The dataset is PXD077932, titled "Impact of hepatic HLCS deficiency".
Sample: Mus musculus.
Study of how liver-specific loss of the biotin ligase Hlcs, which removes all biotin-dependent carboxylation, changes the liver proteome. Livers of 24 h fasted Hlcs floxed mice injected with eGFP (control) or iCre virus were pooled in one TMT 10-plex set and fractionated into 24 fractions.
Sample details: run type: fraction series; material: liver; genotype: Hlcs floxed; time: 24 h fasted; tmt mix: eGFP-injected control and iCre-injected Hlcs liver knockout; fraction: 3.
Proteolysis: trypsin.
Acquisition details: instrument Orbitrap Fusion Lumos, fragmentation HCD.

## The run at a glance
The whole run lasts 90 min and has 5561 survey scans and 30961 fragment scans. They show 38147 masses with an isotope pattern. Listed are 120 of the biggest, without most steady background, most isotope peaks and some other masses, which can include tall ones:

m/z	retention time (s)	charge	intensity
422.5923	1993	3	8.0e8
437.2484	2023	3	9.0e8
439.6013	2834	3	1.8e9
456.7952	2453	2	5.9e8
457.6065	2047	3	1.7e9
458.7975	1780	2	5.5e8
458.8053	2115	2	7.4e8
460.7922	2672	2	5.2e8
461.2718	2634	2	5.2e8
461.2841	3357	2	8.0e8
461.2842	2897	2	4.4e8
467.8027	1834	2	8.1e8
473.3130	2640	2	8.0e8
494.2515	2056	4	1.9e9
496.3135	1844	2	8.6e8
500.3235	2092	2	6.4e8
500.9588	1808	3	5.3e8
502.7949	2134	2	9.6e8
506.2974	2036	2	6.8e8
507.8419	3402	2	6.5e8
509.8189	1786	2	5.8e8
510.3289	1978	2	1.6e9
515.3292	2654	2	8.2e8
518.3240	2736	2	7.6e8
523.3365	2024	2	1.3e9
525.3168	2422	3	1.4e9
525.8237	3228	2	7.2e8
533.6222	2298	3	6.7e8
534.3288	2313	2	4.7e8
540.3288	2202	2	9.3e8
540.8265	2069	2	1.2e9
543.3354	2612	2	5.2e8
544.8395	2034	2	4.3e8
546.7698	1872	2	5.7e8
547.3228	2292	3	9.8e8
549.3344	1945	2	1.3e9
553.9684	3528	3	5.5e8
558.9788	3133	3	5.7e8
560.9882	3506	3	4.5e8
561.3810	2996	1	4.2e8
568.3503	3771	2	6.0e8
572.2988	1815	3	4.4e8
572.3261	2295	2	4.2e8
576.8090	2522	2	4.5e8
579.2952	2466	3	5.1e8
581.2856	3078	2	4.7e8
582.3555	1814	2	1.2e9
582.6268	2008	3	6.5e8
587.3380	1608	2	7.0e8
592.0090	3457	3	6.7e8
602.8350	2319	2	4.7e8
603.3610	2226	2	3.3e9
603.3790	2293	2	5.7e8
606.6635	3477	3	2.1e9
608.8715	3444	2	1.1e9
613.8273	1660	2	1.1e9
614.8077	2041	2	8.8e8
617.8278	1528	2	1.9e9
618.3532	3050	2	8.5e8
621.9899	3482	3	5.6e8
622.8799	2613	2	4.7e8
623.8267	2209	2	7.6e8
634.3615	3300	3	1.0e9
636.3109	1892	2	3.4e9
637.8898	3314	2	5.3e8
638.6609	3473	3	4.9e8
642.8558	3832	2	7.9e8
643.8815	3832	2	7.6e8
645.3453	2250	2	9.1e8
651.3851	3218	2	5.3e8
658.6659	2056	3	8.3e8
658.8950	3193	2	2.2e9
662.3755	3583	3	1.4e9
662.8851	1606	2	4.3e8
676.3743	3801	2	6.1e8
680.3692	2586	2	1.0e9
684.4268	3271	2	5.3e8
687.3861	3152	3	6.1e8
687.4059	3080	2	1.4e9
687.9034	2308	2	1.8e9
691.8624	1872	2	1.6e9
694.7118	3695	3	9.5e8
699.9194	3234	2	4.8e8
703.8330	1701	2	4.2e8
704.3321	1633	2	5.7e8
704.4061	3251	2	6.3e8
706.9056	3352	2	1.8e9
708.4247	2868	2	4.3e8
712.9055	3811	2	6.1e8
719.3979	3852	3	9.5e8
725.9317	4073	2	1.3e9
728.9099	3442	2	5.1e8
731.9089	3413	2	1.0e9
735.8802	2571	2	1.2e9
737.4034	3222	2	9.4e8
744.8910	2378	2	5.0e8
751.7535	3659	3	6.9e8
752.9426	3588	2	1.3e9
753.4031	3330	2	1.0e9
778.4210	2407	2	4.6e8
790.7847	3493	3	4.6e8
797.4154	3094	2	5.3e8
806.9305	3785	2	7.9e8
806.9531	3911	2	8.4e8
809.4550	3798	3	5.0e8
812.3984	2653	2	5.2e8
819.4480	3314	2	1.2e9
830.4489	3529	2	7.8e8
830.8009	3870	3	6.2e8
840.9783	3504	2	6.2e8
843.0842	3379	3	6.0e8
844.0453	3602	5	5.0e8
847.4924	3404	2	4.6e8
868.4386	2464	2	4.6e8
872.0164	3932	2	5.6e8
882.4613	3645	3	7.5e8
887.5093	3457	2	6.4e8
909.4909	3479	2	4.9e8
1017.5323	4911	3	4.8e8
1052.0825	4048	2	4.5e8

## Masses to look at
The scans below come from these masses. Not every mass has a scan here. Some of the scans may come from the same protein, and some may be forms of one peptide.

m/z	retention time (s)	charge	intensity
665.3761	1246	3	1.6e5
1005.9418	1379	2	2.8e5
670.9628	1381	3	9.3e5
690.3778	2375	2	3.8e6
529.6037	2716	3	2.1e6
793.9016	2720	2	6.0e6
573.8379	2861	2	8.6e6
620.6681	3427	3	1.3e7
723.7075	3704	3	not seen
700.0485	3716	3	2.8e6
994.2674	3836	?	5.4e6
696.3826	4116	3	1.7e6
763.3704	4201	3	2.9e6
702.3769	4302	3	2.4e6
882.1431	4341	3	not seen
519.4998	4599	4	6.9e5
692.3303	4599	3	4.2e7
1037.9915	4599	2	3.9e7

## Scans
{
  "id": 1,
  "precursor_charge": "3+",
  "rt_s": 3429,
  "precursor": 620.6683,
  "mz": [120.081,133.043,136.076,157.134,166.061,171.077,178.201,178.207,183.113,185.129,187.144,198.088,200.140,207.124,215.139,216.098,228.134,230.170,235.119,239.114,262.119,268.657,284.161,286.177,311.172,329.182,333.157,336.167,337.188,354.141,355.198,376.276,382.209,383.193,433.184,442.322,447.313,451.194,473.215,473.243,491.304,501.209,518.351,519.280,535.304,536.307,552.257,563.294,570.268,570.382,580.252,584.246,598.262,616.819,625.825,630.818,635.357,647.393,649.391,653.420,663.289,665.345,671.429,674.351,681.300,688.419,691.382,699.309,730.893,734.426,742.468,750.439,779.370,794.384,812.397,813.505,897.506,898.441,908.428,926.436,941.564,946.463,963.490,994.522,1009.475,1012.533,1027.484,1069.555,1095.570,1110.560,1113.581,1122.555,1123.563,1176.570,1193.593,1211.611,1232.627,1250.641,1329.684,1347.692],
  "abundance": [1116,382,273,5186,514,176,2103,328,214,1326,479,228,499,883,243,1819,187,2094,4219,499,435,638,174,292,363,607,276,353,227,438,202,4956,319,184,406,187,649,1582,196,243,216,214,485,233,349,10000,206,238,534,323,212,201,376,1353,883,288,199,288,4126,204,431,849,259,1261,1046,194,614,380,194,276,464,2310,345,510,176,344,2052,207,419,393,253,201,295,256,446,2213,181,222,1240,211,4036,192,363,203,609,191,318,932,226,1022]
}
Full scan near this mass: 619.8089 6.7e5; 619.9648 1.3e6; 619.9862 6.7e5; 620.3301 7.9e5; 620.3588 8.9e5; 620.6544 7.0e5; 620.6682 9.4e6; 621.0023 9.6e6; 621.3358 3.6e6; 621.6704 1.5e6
Interpretation: ALTNLPHTDFTLC[+57.0215]K[+229.1629], probability 99%
Source protein: Eukaryotic translation initiation factor 3 subunit K (Eif3k, Q9DBZ5)
Assignments:
m/z 120.08: imm F
m/z 133.04: imm C(cam)
m/z 157.13: a2
m/z 185.13: b2
m/z 187.14: LT-CO internal
m/z 198.09: TN-H2O internal
m/z 200.14: NL-CO internal
m/z 207.12: PH-CO internal
m/z 215.14: LT internal
m/z 216.10: TN internal
m/z 228.13: NL internal
m/z 230.17: whole tag
m/z 235.12: PH internal
m/z 239.11: HT internal
m/z 268.66: y2²⁺
m/z 286.18: b3
m/z 311.17: LTN-H2O internal
m/z 329.18: LTN internal
m/z 336.17: PHT internal
m/z 354.14: HTD internal
m/z 376.28: y1
m/z 382.21: b4-H2O
m/z 383.19: b4-NH3
m/z 451.19: PHTD internal
m/z 473.24: b9-H2O²⁺
m/z 501.21: HTDF internal
m/z 519.28: y2-NH3
m/z 536.31: y2
m/z 598.26: PHTDF internal
m/z 616.82: y8-H2O²⁺
m/z 625.83: y8²⁺
m/z 649.39: y3
m/z 665.35: y9-H2O²⁺
m/z 674.35: y9²⁺
m/z 699.31: PHTDFT internal
m/z 730.89: y10²⁺
m/z 750.44: y4
m/z 897.51: y5
m/z 946.46: b9-NH3
m/z 963.49: b9
m/z 994.52: y6-H2O
m/z 1012.53: y6
m/z 1095.57: y7-H2O
m/z 1110.56: b10
m/z 1113.58: y7
m/z 1193.59: b11-H2O
m/z 1211.61: b11
m/z 1232.63: y8-H2O
m/z 1250.64: y8
m/z 1329.68: y9-H2O
m/z 1347.69: y9

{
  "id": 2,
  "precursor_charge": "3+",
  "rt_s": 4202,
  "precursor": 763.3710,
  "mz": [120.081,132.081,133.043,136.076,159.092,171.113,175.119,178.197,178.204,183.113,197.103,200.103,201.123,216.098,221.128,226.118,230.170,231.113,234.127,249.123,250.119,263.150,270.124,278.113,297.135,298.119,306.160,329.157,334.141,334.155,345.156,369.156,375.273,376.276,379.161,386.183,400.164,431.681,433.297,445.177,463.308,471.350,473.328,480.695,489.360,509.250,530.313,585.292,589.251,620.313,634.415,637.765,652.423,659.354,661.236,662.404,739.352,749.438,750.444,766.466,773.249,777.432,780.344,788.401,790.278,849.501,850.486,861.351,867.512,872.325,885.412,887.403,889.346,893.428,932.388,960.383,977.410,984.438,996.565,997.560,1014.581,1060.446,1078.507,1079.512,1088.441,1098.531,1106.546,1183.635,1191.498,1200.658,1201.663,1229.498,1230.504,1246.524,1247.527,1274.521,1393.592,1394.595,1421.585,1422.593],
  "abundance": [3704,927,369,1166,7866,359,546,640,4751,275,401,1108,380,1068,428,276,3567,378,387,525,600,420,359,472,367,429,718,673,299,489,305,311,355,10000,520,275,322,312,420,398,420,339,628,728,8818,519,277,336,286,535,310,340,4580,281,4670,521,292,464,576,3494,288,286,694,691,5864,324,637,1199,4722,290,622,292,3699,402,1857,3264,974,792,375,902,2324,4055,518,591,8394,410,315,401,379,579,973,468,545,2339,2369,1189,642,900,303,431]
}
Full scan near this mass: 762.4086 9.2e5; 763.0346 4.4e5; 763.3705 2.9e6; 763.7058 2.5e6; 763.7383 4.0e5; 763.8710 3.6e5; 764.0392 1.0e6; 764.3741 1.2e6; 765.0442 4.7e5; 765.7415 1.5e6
Interpretation: GRDC[+57.0215]GDEVAQWFTNYLK[+229.1629], probability 99%
Source protein: Mitochondrial amidoxime reducing component 2 (Mtarc2, Q922Q1)
Assignments:
m/z 120.08: imm F
m/z 133.04: imm C(cam)
m/z 136.08: imm Y
m/z 159.09: imm W
m/z 171.11: VA internal
m/z 197.10: b2-NH3
m/z 200.10: AQ internal
m/z 216.10: TN internal
m/z 221.13: FT-CO internal
m/z 230.17: whole tag
m/z 231.11: FT-H2O internal
m/z 249.12: FT internal
m/z 250.12: NY-CO internal
m/z 278.11: NY internal
m/z 306.16: WF-CO internal
m/z 329.16: b3
m/z 334.16: WF internal
m/z 376.28: y1
m/z 379.16: TNY internal
m/z 386.18: AQW internal
m/z 445.18: b8²⁺
m/z 471.35: y2-H2O
m/z 480.70: b9²⁺
m/z 489.36: y2
m/z 634.42: y3-H2O
m/z 637.77: b11²⁺
m/z 652.42: y3
m/z 661.24: b6
m/z 749.44: y4-NH3
m/z 766.47: y4
m/z 773.25: b7-NH3
m/z 790.28: b7
m/z 849.50: y5-H2O
m/z 850.49: y5-NH3
m/z 861.35: a8
m/z 867.51: y5
m/z 872.33: b8-NH3
m/z 889.35: b8
m/z 932.39: a9
m/z 960.38: b9
m/z 996.57: y6-H2O
m/z 997.56: y6-NH3
m/z 1014.58: y6
m/z 1060.45: a10
m/z 1088.44: b10
m/z 1183.64: y7-NH3
m/z 1200.66: y7
m/z 1246.52: a11
m/z 1247.53: a11 M+1
m/z 1274.52: b11
m/z 1393.59: a12
m/z 1394.60: a12 M+1
m/z 1421.59: b12
m/z 1422.59: b12 M+1

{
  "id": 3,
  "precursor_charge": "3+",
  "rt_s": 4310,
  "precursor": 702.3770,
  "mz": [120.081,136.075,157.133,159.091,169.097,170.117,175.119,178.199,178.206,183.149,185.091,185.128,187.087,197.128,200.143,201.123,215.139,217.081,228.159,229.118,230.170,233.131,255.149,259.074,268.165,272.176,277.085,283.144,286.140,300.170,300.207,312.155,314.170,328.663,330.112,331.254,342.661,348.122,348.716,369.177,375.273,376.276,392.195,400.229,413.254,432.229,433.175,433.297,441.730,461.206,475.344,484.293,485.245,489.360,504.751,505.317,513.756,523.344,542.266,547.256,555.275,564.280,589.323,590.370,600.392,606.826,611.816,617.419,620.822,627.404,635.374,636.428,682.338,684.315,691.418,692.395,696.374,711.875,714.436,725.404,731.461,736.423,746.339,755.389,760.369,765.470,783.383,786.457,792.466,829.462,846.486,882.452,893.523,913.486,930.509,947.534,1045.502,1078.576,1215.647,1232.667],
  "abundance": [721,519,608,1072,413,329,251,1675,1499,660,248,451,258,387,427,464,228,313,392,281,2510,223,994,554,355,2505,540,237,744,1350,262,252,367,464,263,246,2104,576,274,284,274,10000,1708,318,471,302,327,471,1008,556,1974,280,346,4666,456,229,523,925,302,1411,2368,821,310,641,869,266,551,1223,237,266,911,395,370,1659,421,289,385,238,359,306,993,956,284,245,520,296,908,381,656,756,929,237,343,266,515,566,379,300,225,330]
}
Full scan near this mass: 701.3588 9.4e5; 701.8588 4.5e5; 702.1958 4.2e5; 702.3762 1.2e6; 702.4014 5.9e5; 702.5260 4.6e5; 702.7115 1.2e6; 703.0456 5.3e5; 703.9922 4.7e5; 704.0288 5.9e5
Interpretation: WLLAEM[+15.9949]LGDLTDNQLK[+229.1629], probability 99%
Source protein: Eukaryotic translation initiation factor 3 subunit K (Eif3k, Q9DBZ5)
Assignments:
m/z 159.09: imm W
m/z 230.17: whole tag
m/z 272.18: a2
m/z 286.14: LGD internal
m/z 300.17: b2
m/z 314.17: LAE internal
m/z 330.11: AEM[+15.9949]-H2O internal
m/z 348.12: AEM[+15.9949] internal
m/z 376.28: y1
m/z 413.25: b3
m/z 433.18: M[+15.9949]LGD internal
m/z 461.21: LAEM[+15.9949] internal
m/z 484.29: b4
m/z 489.36: y2
m/z 600.39: y3-NH3
m/z 617.42: y3
m/z 696.37: p-H2O³⁺
m/z 714.44: y4-NH3
m/z 731.46: y4
m/z 760.37: b6
m/z 829.46: y5-NH3
m/z 846.49: y5
m/z 930.51: y6-NH3
m/z 947.53: y6
m/z 1045.50: b9
m/z 1215.65: y9-NH3
m/z 1232.67: y9

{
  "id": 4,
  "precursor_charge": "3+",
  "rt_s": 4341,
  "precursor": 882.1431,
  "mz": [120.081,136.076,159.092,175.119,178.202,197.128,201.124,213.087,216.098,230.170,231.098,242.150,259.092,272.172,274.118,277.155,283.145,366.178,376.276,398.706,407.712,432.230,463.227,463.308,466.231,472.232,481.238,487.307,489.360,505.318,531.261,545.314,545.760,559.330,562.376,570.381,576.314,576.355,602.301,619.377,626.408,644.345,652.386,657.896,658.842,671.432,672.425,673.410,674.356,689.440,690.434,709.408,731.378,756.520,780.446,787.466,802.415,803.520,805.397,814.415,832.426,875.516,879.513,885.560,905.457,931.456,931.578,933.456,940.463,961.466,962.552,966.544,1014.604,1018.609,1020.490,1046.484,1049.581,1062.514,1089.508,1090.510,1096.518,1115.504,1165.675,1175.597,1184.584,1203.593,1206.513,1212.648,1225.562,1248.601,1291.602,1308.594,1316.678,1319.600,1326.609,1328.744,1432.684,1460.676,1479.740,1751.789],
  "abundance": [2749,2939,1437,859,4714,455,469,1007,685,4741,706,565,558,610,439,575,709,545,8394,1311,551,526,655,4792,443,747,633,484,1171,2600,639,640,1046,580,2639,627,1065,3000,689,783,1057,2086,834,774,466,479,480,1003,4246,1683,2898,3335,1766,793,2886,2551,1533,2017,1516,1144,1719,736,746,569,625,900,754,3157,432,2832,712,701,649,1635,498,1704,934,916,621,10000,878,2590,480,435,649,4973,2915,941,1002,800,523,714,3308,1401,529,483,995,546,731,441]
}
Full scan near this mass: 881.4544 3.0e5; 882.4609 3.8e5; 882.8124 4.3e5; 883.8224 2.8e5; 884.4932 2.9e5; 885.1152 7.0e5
Interpretation: [+229.1629]-GDELSTEELLYFSQLQVSK[+229.1629], probability 99%
Source protein: TBC1 domain family member 8B (Tbc1d8b, A3KGB4)
Assignments:
m/z 120.08: imm F
m/z 136.08: imm Y
m/z 201.12: LS internal
m/z 213.09: TE-H2O internal
m/z 216.10: SQ internal
m/z 230.17: whole tag
m/z 231.10: TE internal
m/z 242.15: QL internal
m/z 259.09: EE internal
m/z 277.16: LY internal
m/z 376.28: y1
m/z 463.31: y2
m/z 531.26: b3
m/z 562.38: y3
m/z 644.35: b4
m/z 672.43: y4-H2O
m/z 673.41: y4-NH3
m/z 690.43: y4
m/z 731.38: b5
m/z 803.52: y5
m/z 814.42: b6-H2O
m/z 832.43: b6
m/z 931.58: y6
m/z 961.47: b7
m/z 1018.61: y7
m/z 1062.51: a8
m/z 1090.51: b8
m/z 1165.68: y8
m/z 1175.60: a9
m/z 1203.59: b9
m/z 1316.68: b10
m/z 1328.74: y9
m/z 1479.74: b11

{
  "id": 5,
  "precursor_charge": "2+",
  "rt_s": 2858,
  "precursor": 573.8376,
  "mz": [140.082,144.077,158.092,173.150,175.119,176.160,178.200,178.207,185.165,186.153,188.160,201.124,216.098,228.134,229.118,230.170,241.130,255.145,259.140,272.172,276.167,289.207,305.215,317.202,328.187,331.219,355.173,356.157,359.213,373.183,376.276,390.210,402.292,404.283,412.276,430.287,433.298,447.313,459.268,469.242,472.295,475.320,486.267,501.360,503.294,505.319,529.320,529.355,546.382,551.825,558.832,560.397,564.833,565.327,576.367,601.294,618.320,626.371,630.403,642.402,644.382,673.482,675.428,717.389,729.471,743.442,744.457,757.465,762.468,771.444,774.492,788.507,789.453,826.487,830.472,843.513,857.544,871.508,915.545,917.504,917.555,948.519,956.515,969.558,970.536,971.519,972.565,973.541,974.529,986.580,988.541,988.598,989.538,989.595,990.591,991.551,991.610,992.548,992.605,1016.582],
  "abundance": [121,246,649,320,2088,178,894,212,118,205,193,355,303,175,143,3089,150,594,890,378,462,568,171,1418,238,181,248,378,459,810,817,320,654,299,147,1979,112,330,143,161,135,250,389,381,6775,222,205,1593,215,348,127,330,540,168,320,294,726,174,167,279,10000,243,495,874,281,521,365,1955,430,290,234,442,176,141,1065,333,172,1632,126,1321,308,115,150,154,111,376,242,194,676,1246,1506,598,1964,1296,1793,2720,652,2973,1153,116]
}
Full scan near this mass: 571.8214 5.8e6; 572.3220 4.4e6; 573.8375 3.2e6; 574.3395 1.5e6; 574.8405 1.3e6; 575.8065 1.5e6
Interpretation: [+229.1629]-SLVDLNTR, probability 99%
Source protein: Mitochondrial amidoxime reducing component 2 (Mtarc2, Q922Q1)
Assignments:
m/z 158.09: y1-NH3
m/z 175.12: y1
m/z 201.12: DL-CO internal
m/z 216.10: NT internal
m/z 228.13: LN internal
m/z 229.12: DL internal
m/z 230.17: whole tag
m/z 259.14: y2-NH3
m/z 276.17: y2
m/z 289.21: a1
m/z 317.20: b1
m/z 328.19: LVD internal
m/z 373.18: y3-NH3
m/z 390.21: y3
m/z 402.29: a2
m/z 412.28: b2-H2O
m/z 430.29: b2
m/z 486.27: y4-NH3
m/z 501.36: a3
m/z 503.29: y4
m/z 529.36: b3
m/z 564.83: p-H2O²⁺
m/z 565.33: p-NH3²⁺
m/z 601.29: y5-NH3
m/z 618.32: y5
m/z 626.37: b4-H2O
m/z 644.38: b4
m/z 717.39: y6
m/z 729.47: a5
m/z 757.47: b5
m/z 830.47: y7
m/z 843.51: a6
m/z 871.51: b6
m/z 972.57: b7

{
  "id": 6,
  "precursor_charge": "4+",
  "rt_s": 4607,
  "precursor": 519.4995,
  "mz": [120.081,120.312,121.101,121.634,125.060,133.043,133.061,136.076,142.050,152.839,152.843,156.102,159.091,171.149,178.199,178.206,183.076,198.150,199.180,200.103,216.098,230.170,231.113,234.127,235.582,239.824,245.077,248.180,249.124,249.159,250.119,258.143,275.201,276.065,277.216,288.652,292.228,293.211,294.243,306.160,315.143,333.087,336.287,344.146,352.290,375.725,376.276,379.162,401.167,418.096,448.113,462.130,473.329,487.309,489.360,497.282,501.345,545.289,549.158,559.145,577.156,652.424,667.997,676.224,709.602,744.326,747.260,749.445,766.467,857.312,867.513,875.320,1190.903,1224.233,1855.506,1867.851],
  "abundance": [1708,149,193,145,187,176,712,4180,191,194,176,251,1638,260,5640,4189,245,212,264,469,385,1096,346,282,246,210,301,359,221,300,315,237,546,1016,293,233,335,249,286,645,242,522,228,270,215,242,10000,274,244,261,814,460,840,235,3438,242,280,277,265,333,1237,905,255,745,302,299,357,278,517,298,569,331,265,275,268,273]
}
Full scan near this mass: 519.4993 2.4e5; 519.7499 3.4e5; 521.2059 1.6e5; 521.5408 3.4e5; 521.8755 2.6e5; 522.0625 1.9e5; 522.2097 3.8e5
Against scan 2, the neutral mass is about 213.12 Da lighter. Shared peaks include that scan's y1, y2, y3, y4 and y5. Moved by the same mass: scan 2's b6 to 448.11 (b4 here), b7 to 577.16 (b5 here), b8 to 676.22 (b6 here), b9 to 747.26 (b7 here), b10 to 875.32 (b8 here).
Interpretation: DC[+57.0215]GDEVAQWFTNYLK[+229.1629], probability 99%
Source protein: Mitochondrial amidoxime reducing component 2 (Mtarc2, Q922Q1)
Assignments:
m/z 120.08: imm F
m/z 133.04: imm C(cam)
m/z 136.08: imm Y
m/z 159.09: imm W
m/z 200.10: AQ internal
m/z 216.10: TN internal
m/z 230.17: whole tag
m/z 231.11: FT-H2O internal
m/z 245.08: DE internal
m/z 249.12: FT internal
m/z 276.07: b2
m/z 315.14: QW internal
m/z 333.09: b3
m/z 344.15: DEV internal
m/z 376.28: y1
m/z 379.16: TNY internal
m/z 401.17: GDEV internal
m/z 448.11: b4
m/z 462.13: C[+57.0215]GDE internal
m/z 489.36: y2
m/z 549.16: a5
m/z 559.15: b5-H2O
m/z 577.16: b5
m/z 652.42: y3
m/z 676.22: b6
m/z 747.26: b7
m/z 749.45: y4-NH3
m/z 766.47: y4
m/z 857.31: b8-H2O
m/z 867.51: y5
m/z 875.32: b8

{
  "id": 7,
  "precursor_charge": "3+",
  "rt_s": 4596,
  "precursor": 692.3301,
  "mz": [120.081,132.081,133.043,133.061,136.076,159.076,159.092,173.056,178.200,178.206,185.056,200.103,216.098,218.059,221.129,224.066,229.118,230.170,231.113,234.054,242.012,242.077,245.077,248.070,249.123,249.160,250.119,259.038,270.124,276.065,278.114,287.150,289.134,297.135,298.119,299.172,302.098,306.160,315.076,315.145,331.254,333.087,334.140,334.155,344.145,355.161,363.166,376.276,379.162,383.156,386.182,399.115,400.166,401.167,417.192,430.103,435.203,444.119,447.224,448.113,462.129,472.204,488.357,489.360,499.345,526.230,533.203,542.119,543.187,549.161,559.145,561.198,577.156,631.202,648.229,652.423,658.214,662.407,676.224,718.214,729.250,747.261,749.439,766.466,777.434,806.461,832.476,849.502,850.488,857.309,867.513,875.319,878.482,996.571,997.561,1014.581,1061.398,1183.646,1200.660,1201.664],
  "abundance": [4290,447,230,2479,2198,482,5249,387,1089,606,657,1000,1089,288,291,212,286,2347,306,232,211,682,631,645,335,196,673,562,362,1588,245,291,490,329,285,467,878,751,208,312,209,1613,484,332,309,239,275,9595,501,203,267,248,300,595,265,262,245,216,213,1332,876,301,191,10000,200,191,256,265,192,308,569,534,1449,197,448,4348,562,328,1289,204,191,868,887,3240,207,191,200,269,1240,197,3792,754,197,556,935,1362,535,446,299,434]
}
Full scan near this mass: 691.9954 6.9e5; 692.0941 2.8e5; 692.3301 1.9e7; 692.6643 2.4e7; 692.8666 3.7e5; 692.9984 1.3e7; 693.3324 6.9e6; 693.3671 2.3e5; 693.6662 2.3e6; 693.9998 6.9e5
The same neutral mass as scan 6, in a different charge state and at about the same time. Recurring here: scan 6's b6, b7, b8, y1, y2, y3, y4 and y5.
Interpretation: DC[+57.0215]GDEVAQWFTNYLK[+229.1629], probability 99%
Source protein: Mitochondrial amidoxime reducing component 2 (Mtarc2, Q922Q1)
Assignments:
m/z 120.08: imm F
m/z 133.04: imm C(cam)
m/z 136.08: imm Y
m/z 159.09: imm W
m/z 173.06: GD internal
m/z 200.10: AQ internal
m/z 216.10: TN internal
m/z 218.06: C[+57.0215]G internal
m/z 221.13: FT-CO internal
m/z 229.12: EV internal
m/z 230.17: whole tag
m/z 231.11: FT-H2O internal
m/z 245.08: DE internal
m/z 248.07: a2
m/z 249.12: FT internal
m/z 250.12: NY-CO internal
m/z 276.07: b2
m/z 278.11: NY internal
m/z 287.15: QW-CO internal
m/z 299.17: VAQ internal
m/z 302.10: GDE internal
m/z 306.16: WF-CO internal
m/z 315.08: b3-H2O
m/z 315.15: QW internal
m/z 333.09: b3
m/z 334.16: WF internal
m/z 344.15: DEV internal
m/z 363.17: FTN internal
m/z 376.28: y1
m/z 379.16: TNY internal
m/z 386.18: AQW internal
m/z 401.17: GDEV internal
m/z 417.19: WFT-H2O internal
m/z 430.10: b4-H2O
m/z 435.20: WFT internal
m/z 448.11: b4
m/z 462.13: C[+57.0215]GDE internal
m/z 489.36: y2
m/z 526.23: FTNY internal
m/z 549.16: a5
m/z 559.15: b5-H2O
m/z 577.16: b5
m/z 648.23: a6
m/z 652.42: y3
m/z 658.21: b6-H2O
m/z 676.22: b6
m/z 729.25: b7-H2O
m/z 747.26: b7
m/z 749.44: y4-NH3
m/z 766.47: y4
m/z 849.50: y5-H2O
m/z 850.49: y5-NH3
m/z 857.31: b8-H2O
m/z 867.51: y5
m/z 875.32: b8
m/z 996.57: y6-H2O
m/z 997.56: y6-NH3
m/z 1014.58: y6
m/z 1061.40: b9
m/z 1200.66: y7
m/z 1201.66: y7 M+1

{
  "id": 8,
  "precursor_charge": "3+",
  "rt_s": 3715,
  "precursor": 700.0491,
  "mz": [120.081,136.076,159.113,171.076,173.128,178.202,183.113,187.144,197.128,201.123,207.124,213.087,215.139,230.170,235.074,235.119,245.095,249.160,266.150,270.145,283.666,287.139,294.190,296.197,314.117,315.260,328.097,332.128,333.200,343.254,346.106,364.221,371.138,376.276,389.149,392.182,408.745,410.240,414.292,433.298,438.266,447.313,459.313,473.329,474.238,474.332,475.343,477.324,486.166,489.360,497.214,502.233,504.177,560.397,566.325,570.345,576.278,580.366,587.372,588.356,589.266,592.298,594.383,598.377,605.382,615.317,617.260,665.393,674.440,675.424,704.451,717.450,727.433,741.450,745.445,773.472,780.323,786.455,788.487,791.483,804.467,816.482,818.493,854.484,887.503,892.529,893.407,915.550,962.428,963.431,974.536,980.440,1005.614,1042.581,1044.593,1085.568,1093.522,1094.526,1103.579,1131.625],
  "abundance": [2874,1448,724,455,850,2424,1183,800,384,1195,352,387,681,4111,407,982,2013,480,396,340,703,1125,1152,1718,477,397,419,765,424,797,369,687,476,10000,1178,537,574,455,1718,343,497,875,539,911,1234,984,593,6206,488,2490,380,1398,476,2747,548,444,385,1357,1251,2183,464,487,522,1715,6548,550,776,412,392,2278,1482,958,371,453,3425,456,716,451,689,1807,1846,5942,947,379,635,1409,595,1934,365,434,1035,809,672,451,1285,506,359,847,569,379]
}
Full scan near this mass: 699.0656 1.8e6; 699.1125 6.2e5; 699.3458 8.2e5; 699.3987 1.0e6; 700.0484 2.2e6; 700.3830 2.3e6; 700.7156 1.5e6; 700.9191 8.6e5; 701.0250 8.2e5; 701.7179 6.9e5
Interpretation: VTLYDPM[+15.9949]SGILTSVQTK[+229.1629], probability 90%
Source protein: E3 ubiquitin-protein ligase NEDD4 (Nedd4, P46935)
Assignments:
m/z 136.08: imm Y
m/z 173.13: a2
m/z 183.11: b2-H2O
m/z 201.12: b2
m/z 230.17: whole tag
m/z 294.19: y3-H2O²⁺
m/z 296.20: b3-H2O
m/z 314.12: PM[+15.9949]S-H2O internal
m/z 332.13: PM[+15.9949]S internal
m/z 376.28: y1
m/z 389.15: PM[+15.9949]SG internal
m/z 392.18: LYD internal
m/z 459.31: y2-H2O
m/z 477.32: y2
m/z 502.23: PM[+15.9949]SGI internal
m/z 587.37: y3-H2O
m/z 592.30: b5
m/z 605.38: y3
m/z 615.32: PM[+15.9949]SGIL internal
m/z 704.45: y4
m/z 773.47: y5-H2O
m/z 791.48: y5
m/z 892.53: y6
m/z 962.43: b9-H2O
m/z 963.43: b9-H2O M+1
m/z 980.44: b9
m/z 1005.61: y7
m/z 1093.52: b10

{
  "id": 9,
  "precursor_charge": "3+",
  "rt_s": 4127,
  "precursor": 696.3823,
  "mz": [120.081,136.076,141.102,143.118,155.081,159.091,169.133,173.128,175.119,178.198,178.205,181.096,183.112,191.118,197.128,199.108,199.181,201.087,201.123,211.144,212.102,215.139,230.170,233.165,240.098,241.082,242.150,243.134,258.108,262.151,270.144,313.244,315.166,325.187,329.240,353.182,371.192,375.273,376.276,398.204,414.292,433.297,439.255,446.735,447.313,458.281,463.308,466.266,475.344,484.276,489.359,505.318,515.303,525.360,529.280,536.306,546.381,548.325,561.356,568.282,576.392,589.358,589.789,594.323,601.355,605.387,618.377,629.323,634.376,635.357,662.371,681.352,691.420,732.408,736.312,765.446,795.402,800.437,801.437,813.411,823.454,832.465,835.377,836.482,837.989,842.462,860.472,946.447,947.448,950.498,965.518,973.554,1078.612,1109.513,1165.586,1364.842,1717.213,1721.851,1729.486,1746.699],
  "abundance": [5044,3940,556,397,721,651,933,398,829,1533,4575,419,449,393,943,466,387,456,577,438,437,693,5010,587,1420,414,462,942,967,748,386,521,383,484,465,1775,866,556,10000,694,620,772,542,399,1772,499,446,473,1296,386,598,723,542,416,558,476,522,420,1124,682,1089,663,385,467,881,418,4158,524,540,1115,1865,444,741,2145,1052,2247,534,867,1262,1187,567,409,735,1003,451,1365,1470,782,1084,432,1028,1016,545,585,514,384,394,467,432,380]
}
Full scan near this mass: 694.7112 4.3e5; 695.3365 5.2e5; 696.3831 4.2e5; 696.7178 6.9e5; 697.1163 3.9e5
Interpretation: EQLLQSNPVLEAFGNAK[+229.1629], probability 99%
Source protein: Unconventional myosin-Ib (Myo1b, P46735) (or a close relative)
Assignments:
m/z 120.08: imm F
m/z 230.17: whole tag
m/z 240.10: b2-H2O
m/z 241.08: b2-NH3
m/z 258.11: b2
m/z 353.18: b3-H2O
m/z 371.19: b3
m/z 376.28: y1
m/z 398.20: SNPV internal
m/z 439.26: PVLE internal
m/z 447.31: y2
m/z 466.27: b4-H2O
m/z 484.28: b4
m/z 561.36: y3
m/z 594.32: b5-H2O
m/z 601.36: y4-NH3
m/z 618.38: y4
m/z 681.35: b6-H2O
m/z 765.45: y5
m/z 795.40: b7-H2O
m/z 813.41: b7
m/z 836.48: y6
m/z 965.52: y7
m/z 1078.61: y8

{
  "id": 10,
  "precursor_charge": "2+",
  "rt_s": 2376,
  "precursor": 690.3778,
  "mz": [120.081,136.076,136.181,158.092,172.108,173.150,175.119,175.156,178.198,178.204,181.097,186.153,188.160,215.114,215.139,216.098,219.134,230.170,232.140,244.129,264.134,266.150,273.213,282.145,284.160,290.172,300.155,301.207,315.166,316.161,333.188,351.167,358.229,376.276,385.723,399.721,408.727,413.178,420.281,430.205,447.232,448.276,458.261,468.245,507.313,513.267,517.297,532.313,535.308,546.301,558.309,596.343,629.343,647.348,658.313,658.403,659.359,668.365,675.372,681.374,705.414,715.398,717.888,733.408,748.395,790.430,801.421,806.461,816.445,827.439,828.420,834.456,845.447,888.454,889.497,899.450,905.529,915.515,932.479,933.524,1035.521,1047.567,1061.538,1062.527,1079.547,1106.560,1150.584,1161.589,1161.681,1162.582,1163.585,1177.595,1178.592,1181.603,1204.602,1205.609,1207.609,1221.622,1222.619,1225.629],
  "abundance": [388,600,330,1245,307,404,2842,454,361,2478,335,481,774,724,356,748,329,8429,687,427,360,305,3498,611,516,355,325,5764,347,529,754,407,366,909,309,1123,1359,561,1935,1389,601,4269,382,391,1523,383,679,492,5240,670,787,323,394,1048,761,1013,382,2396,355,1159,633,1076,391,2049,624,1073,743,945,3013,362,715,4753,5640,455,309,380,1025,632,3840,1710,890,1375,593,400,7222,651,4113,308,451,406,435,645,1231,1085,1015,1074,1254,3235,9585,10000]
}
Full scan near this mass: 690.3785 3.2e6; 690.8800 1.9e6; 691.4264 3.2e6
Interpretation: [+229.1629]-AFSPTTVNTGR, probability 99%
Source protein: Protein transport protein Sec61 subunit alpha isoform 1 (Sec61a1, P61620)
Assignments:
m/z 120.08: imm F
m/z 158.09: y1-NH3
m/z 175.12: y1
m/z 215.11: y2-NH3
m/z 216.10: NT internal
m/z 230.17: whole tag
m/z 232.14: y2
m/z 273.21: a1
m/z 282.15: PTT-H2O internal
m/z 300.16: PTT internal
m/z 301.21: b1
m/z 315.17: TVN internal
m/z 316.16: y3-NH3
m/z 333.19: y3
m/z 420.28: a2
m/z 430.21: y4-NH3
m/z 447.23: y4
m/z 448.28: b2
m/z 507.31: a3
m/z 513.27: PTTVN internal
m/z 517.30: b3-H2O
m/z 535.31: b3
m/z 546.30: y5
m/z 647.35: y6
m/z 681.37: p-H2O²⁺
m/z 705.41: a5
m/z 715.40: b5-H2O
m/z 733.41: b5
m/z 748.40: y7
m/z 806.46: a6
m/z 816.45: b6-H2O
m/z 827.44: y8-H2O
m/z 828.42: y8-NH3
m/z 834.46: b6
m/z 845.45: y8
m/z 905.53: a7
m/z 915.52: b7-H2O
m/z 932.48: y9
m/z 933.52: b7
m/z 1047.57: b8
m/z 1061.54: y10-H2O
m/z 1062.53: y10-NH3
m/z 1079.55: y10

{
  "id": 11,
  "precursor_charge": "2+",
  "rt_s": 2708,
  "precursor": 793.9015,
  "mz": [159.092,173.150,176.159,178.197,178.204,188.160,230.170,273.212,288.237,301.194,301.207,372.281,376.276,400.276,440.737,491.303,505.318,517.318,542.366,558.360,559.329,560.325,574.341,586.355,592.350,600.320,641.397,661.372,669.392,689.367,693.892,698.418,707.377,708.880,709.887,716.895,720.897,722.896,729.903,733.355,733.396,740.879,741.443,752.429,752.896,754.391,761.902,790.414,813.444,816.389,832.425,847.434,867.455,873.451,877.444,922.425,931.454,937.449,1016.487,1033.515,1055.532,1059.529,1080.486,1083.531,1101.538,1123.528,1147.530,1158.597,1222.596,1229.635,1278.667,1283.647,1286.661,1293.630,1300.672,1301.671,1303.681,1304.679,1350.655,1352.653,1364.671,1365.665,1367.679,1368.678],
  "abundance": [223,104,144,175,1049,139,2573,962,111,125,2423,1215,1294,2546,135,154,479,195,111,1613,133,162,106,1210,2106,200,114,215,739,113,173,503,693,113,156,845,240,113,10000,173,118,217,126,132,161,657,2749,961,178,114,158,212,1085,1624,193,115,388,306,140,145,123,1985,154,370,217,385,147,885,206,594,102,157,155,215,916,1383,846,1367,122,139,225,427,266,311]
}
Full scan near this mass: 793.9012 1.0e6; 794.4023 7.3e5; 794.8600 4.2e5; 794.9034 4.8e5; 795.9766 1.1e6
Interpretation: [+229.1629]-AVWM[+15.9949]M[+15.9949]DSEK[+229.1629], probability 99%
Source protein: E3 ubiquitin-protein ligase NEDD4 (Nedd4, P46935)
Assignments:
m/z 159.09: imm W
m/z 230.17: whole tag
m/z 273.21: a1
m/z 301.21: b1
m/z 372.28: a2
m/z 376.28: y1
m/z 400.28: b2
m/z 505.32: y2
m/z 558.36: a3
m/z 574.34: y3-H2O
m/z 586.36: b3
m/z 592.35: y3
m/z 669.39: b4-CH4SO
m/z 689.37: y4-H2O
m/z 707.38: y4
m/z 733.40: b4
m/z 761.90: p-CH4SO²⁺
m/z 790.41: y5-CH4SO
m/z 931.45: b6-CH4SO
m/z 937.45: y6-CH4SO
m/z 1123.53: y7-CH4SO
m/z 1147.53: b8-CH4SO
m/z 1222.60: y8-CH4SO

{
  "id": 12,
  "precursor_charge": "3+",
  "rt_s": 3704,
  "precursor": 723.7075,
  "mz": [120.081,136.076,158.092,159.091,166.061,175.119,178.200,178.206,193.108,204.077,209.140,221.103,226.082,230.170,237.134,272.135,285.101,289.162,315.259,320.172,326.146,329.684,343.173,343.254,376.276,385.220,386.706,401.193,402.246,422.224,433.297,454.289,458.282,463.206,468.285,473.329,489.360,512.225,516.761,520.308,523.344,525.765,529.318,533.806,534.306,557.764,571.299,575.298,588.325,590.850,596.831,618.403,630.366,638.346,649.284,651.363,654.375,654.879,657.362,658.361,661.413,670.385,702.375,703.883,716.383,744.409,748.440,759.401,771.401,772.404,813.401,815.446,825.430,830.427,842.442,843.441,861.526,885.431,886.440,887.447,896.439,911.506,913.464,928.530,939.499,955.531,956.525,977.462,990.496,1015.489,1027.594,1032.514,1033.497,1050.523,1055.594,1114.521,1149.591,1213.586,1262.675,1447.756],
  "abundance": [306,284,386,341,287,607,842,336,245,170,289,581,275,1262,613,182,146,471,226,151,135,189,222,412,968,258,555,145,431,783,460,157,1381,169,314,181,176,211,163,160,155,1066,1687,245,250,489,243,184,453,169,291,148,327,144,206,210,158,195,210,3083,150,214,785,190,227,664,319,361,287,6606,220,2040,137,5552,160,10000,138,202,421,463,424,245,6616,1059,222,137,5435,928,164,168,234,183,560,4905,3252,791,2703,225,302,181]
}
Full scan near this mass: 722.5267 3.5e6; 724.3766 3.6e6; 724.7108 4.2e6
Interpretation: [+229.1629]-LDAENAIVHM[+15.9949]GGQWLGGR, probability 99%
Source protein: Nucleolysin TIAR (Tial1, P70318)
Assignments:
m/z 158.09: y1-NH3
m/z 159.09: imm W
m/z 175.12: y1
m/z 209.14: VH-CO internal
m/z 230.17: whole tag
m/z 237.13: VH internal
m/z 272.14: y3-NH3
m/z 285.10: HM[+15.9949] internal
m/z 289.16: y3
m/z 315.26: a1
m/z 343.25: b1
m/z 385.22: y4-NH3
m/z 402.25: y4
m/z 458.28: b2
m/z 525.77: y10-CH4SO²⁺
m/z 529.32: b3
m/z 557.76: y10²⁺
m/z 571.30: y5-NH3
m/z 588.33: y5
m/z 596.83: b9²⁺
m/z 630.37: a4
m/z 658.36: b4
m/z 702.38: p-CH4SO³⁺
m/z 716.38: y6
m/z 744.41: a5
m/z 772.40: b5
m/z 813.40: y8-NH3
m/z 815.45: a6
m/z 825.43: b6-H2O
m/z 830.43: y8
m/z 843.44: b6
m/z 913.46: y9-CH4SO
m/z 928.53: a7
m/z 939.50: b7-NH3
m/z 956.53: b7
m/z 977.46: y9
m/z 1027.59: a8
m/z 1050.52: y10-CH4SO
m/z 1055.59: b8
m/z 1114.52: y10
m/z 1149.59: y11-CH4SO
m/z 1213.59: y11
m/z 1262.68: y12-CH4SO
m/z 1447.76: y14-CH4SO

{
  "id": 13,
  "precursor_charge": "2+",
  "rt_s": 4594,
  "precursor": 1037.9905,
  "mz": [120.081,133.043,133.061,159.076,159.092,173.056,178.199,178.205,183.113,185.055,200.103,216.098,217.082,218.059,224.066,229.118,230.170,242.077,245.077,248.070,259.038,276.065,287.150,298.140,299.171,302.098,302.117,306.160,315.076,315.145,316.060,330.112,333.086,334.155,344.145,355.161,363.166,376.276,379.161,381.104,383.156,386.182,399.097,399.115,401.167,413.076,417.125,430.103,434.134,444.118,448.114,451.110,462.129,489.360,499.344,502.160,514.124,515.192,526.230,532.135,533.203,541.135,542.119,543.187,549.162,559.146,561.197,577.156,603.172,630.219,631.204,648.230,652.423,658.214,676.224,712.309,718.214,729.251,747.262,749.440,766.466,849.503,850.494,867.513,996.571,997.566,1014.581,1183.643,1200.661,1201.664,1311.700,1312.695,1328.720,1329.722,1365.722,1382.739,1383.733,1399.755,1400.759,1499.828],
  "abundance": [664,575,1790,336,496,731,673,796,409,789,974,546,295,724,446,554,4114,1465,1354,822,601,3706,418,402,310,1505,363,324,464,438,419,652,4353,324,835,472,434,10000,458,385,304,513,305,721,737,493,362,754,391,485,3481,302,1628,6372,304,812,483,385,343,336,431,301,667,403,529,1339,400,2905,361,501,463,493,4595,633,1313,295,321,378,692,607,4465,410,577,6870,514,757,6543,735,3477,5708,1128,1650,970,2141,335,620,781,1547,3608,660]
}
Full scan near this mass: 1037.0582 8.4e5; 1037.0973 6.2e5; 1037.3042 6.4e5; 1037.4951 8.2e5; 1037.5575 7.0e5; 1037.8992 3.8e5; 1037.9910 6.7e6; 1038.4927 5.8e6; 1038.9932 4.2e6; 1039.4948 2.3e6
The same neutral mass as scan 7, in a different charge state and at about the same time. Shared peaks include scan 7's b7, y1, y2, y3, y4, y5, y6 and y7.
Interpretation: DC[+57.0215]GDEVAQWFTNYLK[+229.1629], probability 99%
Source protein: Mitochondrial amidoxime reducing component 2 (Mtarc2, Q922Q1)
Assignments:
m/z 120.08: imm F
m/z 133.04: imm C(cam)
m/z 159.09: imm W
m/z 173.06: GD internal
m/z 200.10: AQ internal
m/z 216.10: TN internal
m/z 217.08: DE-CO internal
m/z 218.06: C[+57.0215]G internal
m/z 229.12: EV internal
m/z 230.17: whole tag
m/z 245.08: DE internal
m/z 248.07: a2
m/z 276.07: b2
m/z 287.15: QW-CO internal
m/z 299.17: VAQ internal
m/z 302.10: GDE internal
m/z 306.16: WF-CO internal
m/z 315.08: b3-H2O
m/z 315.15: QW internal
m/z 333.09: b3
m/z 334.16: WF internal
m/z 344.15: DEV internal
m/z 363.17: FTN internal
m/z 376.28: y1
m/z 379.16: TNY internal
m/z 386.18: AQW internal
m/z 401.17: GDEV internal
m/z 430.10: b4-H2O
m/z 448.11: b4
m/z 462.13: C[+57.0215]GDE internal
m/z 489.36: y2
m/z 526.23: FTNY internal
m/z 549.16: a5
m/z 559.15: b5-H2O
m/z 577.16: b5
m/z 648.23: a6
m/z 652.42: y3
m/z 658.21: b6-H2O
m/z 676.22: b6
m/z 729.25: b7-H2O
m/z 747.26: b7
m/z 749.44: y4-NH3
m/z 766.47: y4
m/z 849.50: y5-H2O
m/z 850.49: y5-NH3
m/z 867.51: y5
m/z 996.57: y6-H2O
m/z 1014.58: y6
m/z 1183.64: y7-NH3
m/z 1200.66: y7
m/z 1311.70: y8-NH3
m/z 1312.70: y8-NH3 M+1
m/z 1328.72: y8
m/z 1382.74: y9-NH3
m/z 1383.73: y9-NH3 M+1
m/z 1399.76: y9

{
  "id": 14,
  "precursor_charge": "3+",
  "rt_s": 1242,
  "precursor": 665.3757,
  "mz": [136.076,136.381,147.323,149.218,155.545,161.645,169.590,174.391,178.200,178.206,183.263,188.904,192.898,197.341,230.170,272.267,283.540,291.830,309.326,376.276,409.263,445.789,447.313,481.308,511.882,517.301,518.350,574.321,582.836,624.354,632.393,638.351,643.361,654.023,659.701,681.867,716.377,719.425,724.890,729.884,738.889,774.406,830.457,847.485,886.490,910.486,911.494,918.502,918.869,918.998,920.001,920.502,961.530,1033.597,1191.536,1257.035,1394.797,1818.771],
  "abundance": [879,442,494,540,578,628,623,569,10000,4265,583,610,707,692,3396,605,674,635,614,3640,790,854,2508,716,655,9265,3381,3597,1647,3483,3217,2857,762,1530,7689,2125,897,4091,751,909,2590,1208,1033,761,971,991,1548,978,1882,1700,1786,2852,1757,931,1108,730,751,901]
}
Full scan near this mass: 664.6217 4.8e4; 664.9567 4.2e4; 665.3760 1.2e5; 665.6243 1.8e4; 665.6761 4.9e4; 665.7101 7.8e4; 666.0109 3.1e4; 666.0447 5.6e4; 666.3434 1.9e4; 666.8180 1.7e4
Interpretation: [+229.1629]-K[+229.1629]TETDNQSNAAK[+229.1629], probability 99%
Source protein: Terminal uridylyltransferase 4 (Tut4, B2RX14)
Assignments:
m/z 230.17: whole tag
m/z 376.28: y1
m/z 409.26: b3²⁺
m/z 447.31: y2
m/z 517.30: b5²⁺
m/z 518.35: y3
m/z 574.32: b6²⁺
m/z 632.39: y4
m/z 638.35: b7²⁺
m/z 659.70: p-NH3³⁺
m/z 681.87: b8²⁺
m/z 719.43: y5
m/z 729.88: b9-H2O²⁺
m/z 738.89: b9²⁺
m/z 774.41: b10²⁺
m/z 830.46: y6-NH3
m/z 847.49: y6
m/z 961.53: y7
m/z 1033.60: b5

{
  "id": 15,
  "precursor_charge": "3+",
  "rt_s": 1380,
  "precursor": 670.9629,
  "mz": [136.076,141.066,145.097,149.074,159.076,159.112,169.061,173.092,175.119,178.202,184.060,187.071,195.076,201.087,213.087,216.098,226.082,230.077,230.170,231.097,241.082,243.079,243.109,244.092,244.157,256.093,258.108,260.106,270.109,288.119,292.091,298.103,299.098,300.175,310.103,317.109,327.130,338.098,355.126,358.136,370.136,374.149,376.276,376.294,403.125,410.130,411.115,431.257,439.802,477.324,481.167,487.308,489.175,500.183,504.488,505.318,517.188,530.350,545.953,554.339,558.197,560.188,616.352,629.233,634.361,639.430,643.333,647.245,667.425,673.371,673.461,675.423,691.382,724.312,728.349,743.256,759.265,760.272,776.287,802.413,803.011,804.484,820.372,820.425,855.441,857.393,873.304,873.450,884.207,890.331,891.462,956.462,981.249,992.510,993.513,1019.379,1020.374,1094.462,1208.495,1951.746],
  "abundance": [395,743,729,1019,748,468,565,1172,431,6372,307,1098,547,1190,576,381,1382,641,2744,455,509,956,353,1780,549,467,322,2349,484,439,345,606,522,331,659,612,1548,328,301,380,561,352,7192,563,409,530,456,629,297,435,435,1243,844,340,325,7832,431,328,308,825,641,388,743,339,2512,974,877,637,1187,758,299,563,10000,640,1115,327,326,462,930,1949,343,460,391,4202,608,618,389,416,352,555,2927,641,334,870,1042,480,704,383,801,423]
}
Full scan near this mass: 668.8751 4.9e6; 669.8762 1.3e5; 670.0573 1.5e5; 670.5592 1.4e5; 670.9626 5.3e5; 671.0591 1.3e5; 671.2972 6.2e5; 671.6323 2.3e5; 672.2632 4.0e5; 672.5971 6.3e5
Interpretation: MQNDSAENETAEGEEK[+229.1629], probability 99%
Source protein: Caldesmon 1 (Cald1, E9QA16)
Assignments:
m/z 141.07: SA-H2O internal
m/z 145.10: TA-CO internal
m/z 159.08: SA internal
m/z 169.06: EG-H2O internal
m/z 173.09: TA internal
m/z 187.07: EG internal
m/z 201.09: AE internal
m/z 213.09: ET-H2O internal
m/z 216.10: EN-CO internal
m/z 226.08: EN-H2O internal
m/z 230.08: ND internal
m/z 230.17: whole tag
m/z 231.10: ET internal
m/z 243.08: b2-NH3
m/z 243.11: QN internal
m/z 244.09: EN internal
m/z 244.16: y2-H2O²⁺
m/z 258.11: AEG internal
m/z 260.11: b2
m/z 270.11: SAE-H2O internal
m/z 288.12: SAE internal
m/z 299.10: NDS-H2O internal
m/z 317.11: NDS internal
m/z 358.14: QND internal
m/z 374.15: b3
m/z 376.28: y1
m/z 487.31: y2-H2O
m/z 489.18: b4
m/z 505.32: y2
m/z 558.20: b5-H2O
m/z 616.35: y3-H2O
m/z 629.23: b6-H2O
m/z 634.36: y3
m/z 647.25: b6
m/z 673.37: y4-H2O
m/z 691.38: y4
m/z 759.27: b7-NH3
m/z 776.29: b7
m/z 802.41: y5-H2O
m/z 820.43: y5
m/z 873.30: b8-NH3
m/z 873.45: y6-H2O
m/z 890.33: b8
m/z 891.46: y6
m/z 992.51: y7
m/z 993.51: y7 M+1
m/z 1019.38: b9

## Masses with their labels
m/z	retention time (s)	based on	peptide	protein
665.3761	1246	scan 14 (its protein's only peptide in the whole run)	[+229.1629]-K[+229.1629]TETDNQSNAAK[+229.1629]	Tut4 (rests on one peptide)
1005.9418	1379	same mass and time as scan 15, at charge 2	MQNDSAENETAEGEEK[+229.1629]	Cald1
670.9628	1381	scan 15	MQNDSAENETAEGEEK[+229.1629]	Cald1
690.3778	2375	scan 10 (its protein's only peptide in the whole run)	[+229.1629]-AFSPTTVNTGR	Sec61a1 (rests on one peptide)
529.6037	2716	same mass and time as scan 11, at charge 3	[+229.1629]-AVWM[+15.9949]M[+15.9949]DSEK[+229.1629]	Nedd4
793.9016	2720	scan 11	[+229.1629]-AVWM[+15.9949]M[+15.9949]DSEK[+229.1629]	Nedd4
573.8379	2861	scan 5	[+229.1629]-SLVDLNTR	Mtarc2
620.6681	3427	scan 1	ALTNLPHTDFTLC[+57.0215]K[+229.1629]	Eif3k
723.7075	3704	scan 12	[+229.1629]-LDAENAIVHM[+15.9949]GGQWLGGR	Tial1
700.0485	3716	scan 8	VTLYDPM[+15.9949]SGILTSVQTK[+229.1629]	Nedd4
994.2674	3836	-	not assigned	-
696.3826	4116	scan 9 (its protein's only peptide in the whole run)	EQLLQSNPVLEAFGNAK[+229.1629]	Myo1b (or a close relative) (rests on one peptide)
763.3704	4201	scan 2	GRDC[+57.0215]GDEVAQWFTNYLK[+229.1629]	Mtarc2
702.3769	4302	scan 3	WLLAEM[+15.9949]LGDLTDNQLK[+229.1629]	Eif3k
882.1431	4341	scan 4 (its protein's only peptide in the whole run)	[+229.1629]-GDELSTEELLYFSQLQVSK[+229.1629]	Tbc1d8b (rests on one peptide)
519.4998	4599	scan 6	DC[+57.0215]GDEVAQWFTNYLK[+229.1629]	Mtarc2
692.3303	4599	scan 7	DC[+57.0215]GDEVAQWFTNYLK[+229.1629]	Mtarc2
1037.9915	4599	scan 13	DC[+57.0215]GDEVAQWFTNYLK[+229.1629]	Mtarc2

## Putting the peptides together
- Scans 1 and 3: 2 peptides of Eukaryotic translation initiation factor 3 subunit K (Eif3k, Q9DBZ5). These scans cover residues 73-86 and 156-171 of its 218 residues.
- Scans 2, 5, 6, 7 and 13: 3 peptides of Mitochondrial amidoxime reducing component 2 (Mtarc2, Q922Q1). These scans cover residues 157-173 and 221-228 of its 338 residues.
- Scans 8 and 11: 2 peptides of E3 ubiquitin-protein ligase NEDD4 (Nedd4, P46935). These scans cover residues 105-121 and 798-806 of its 887 residues.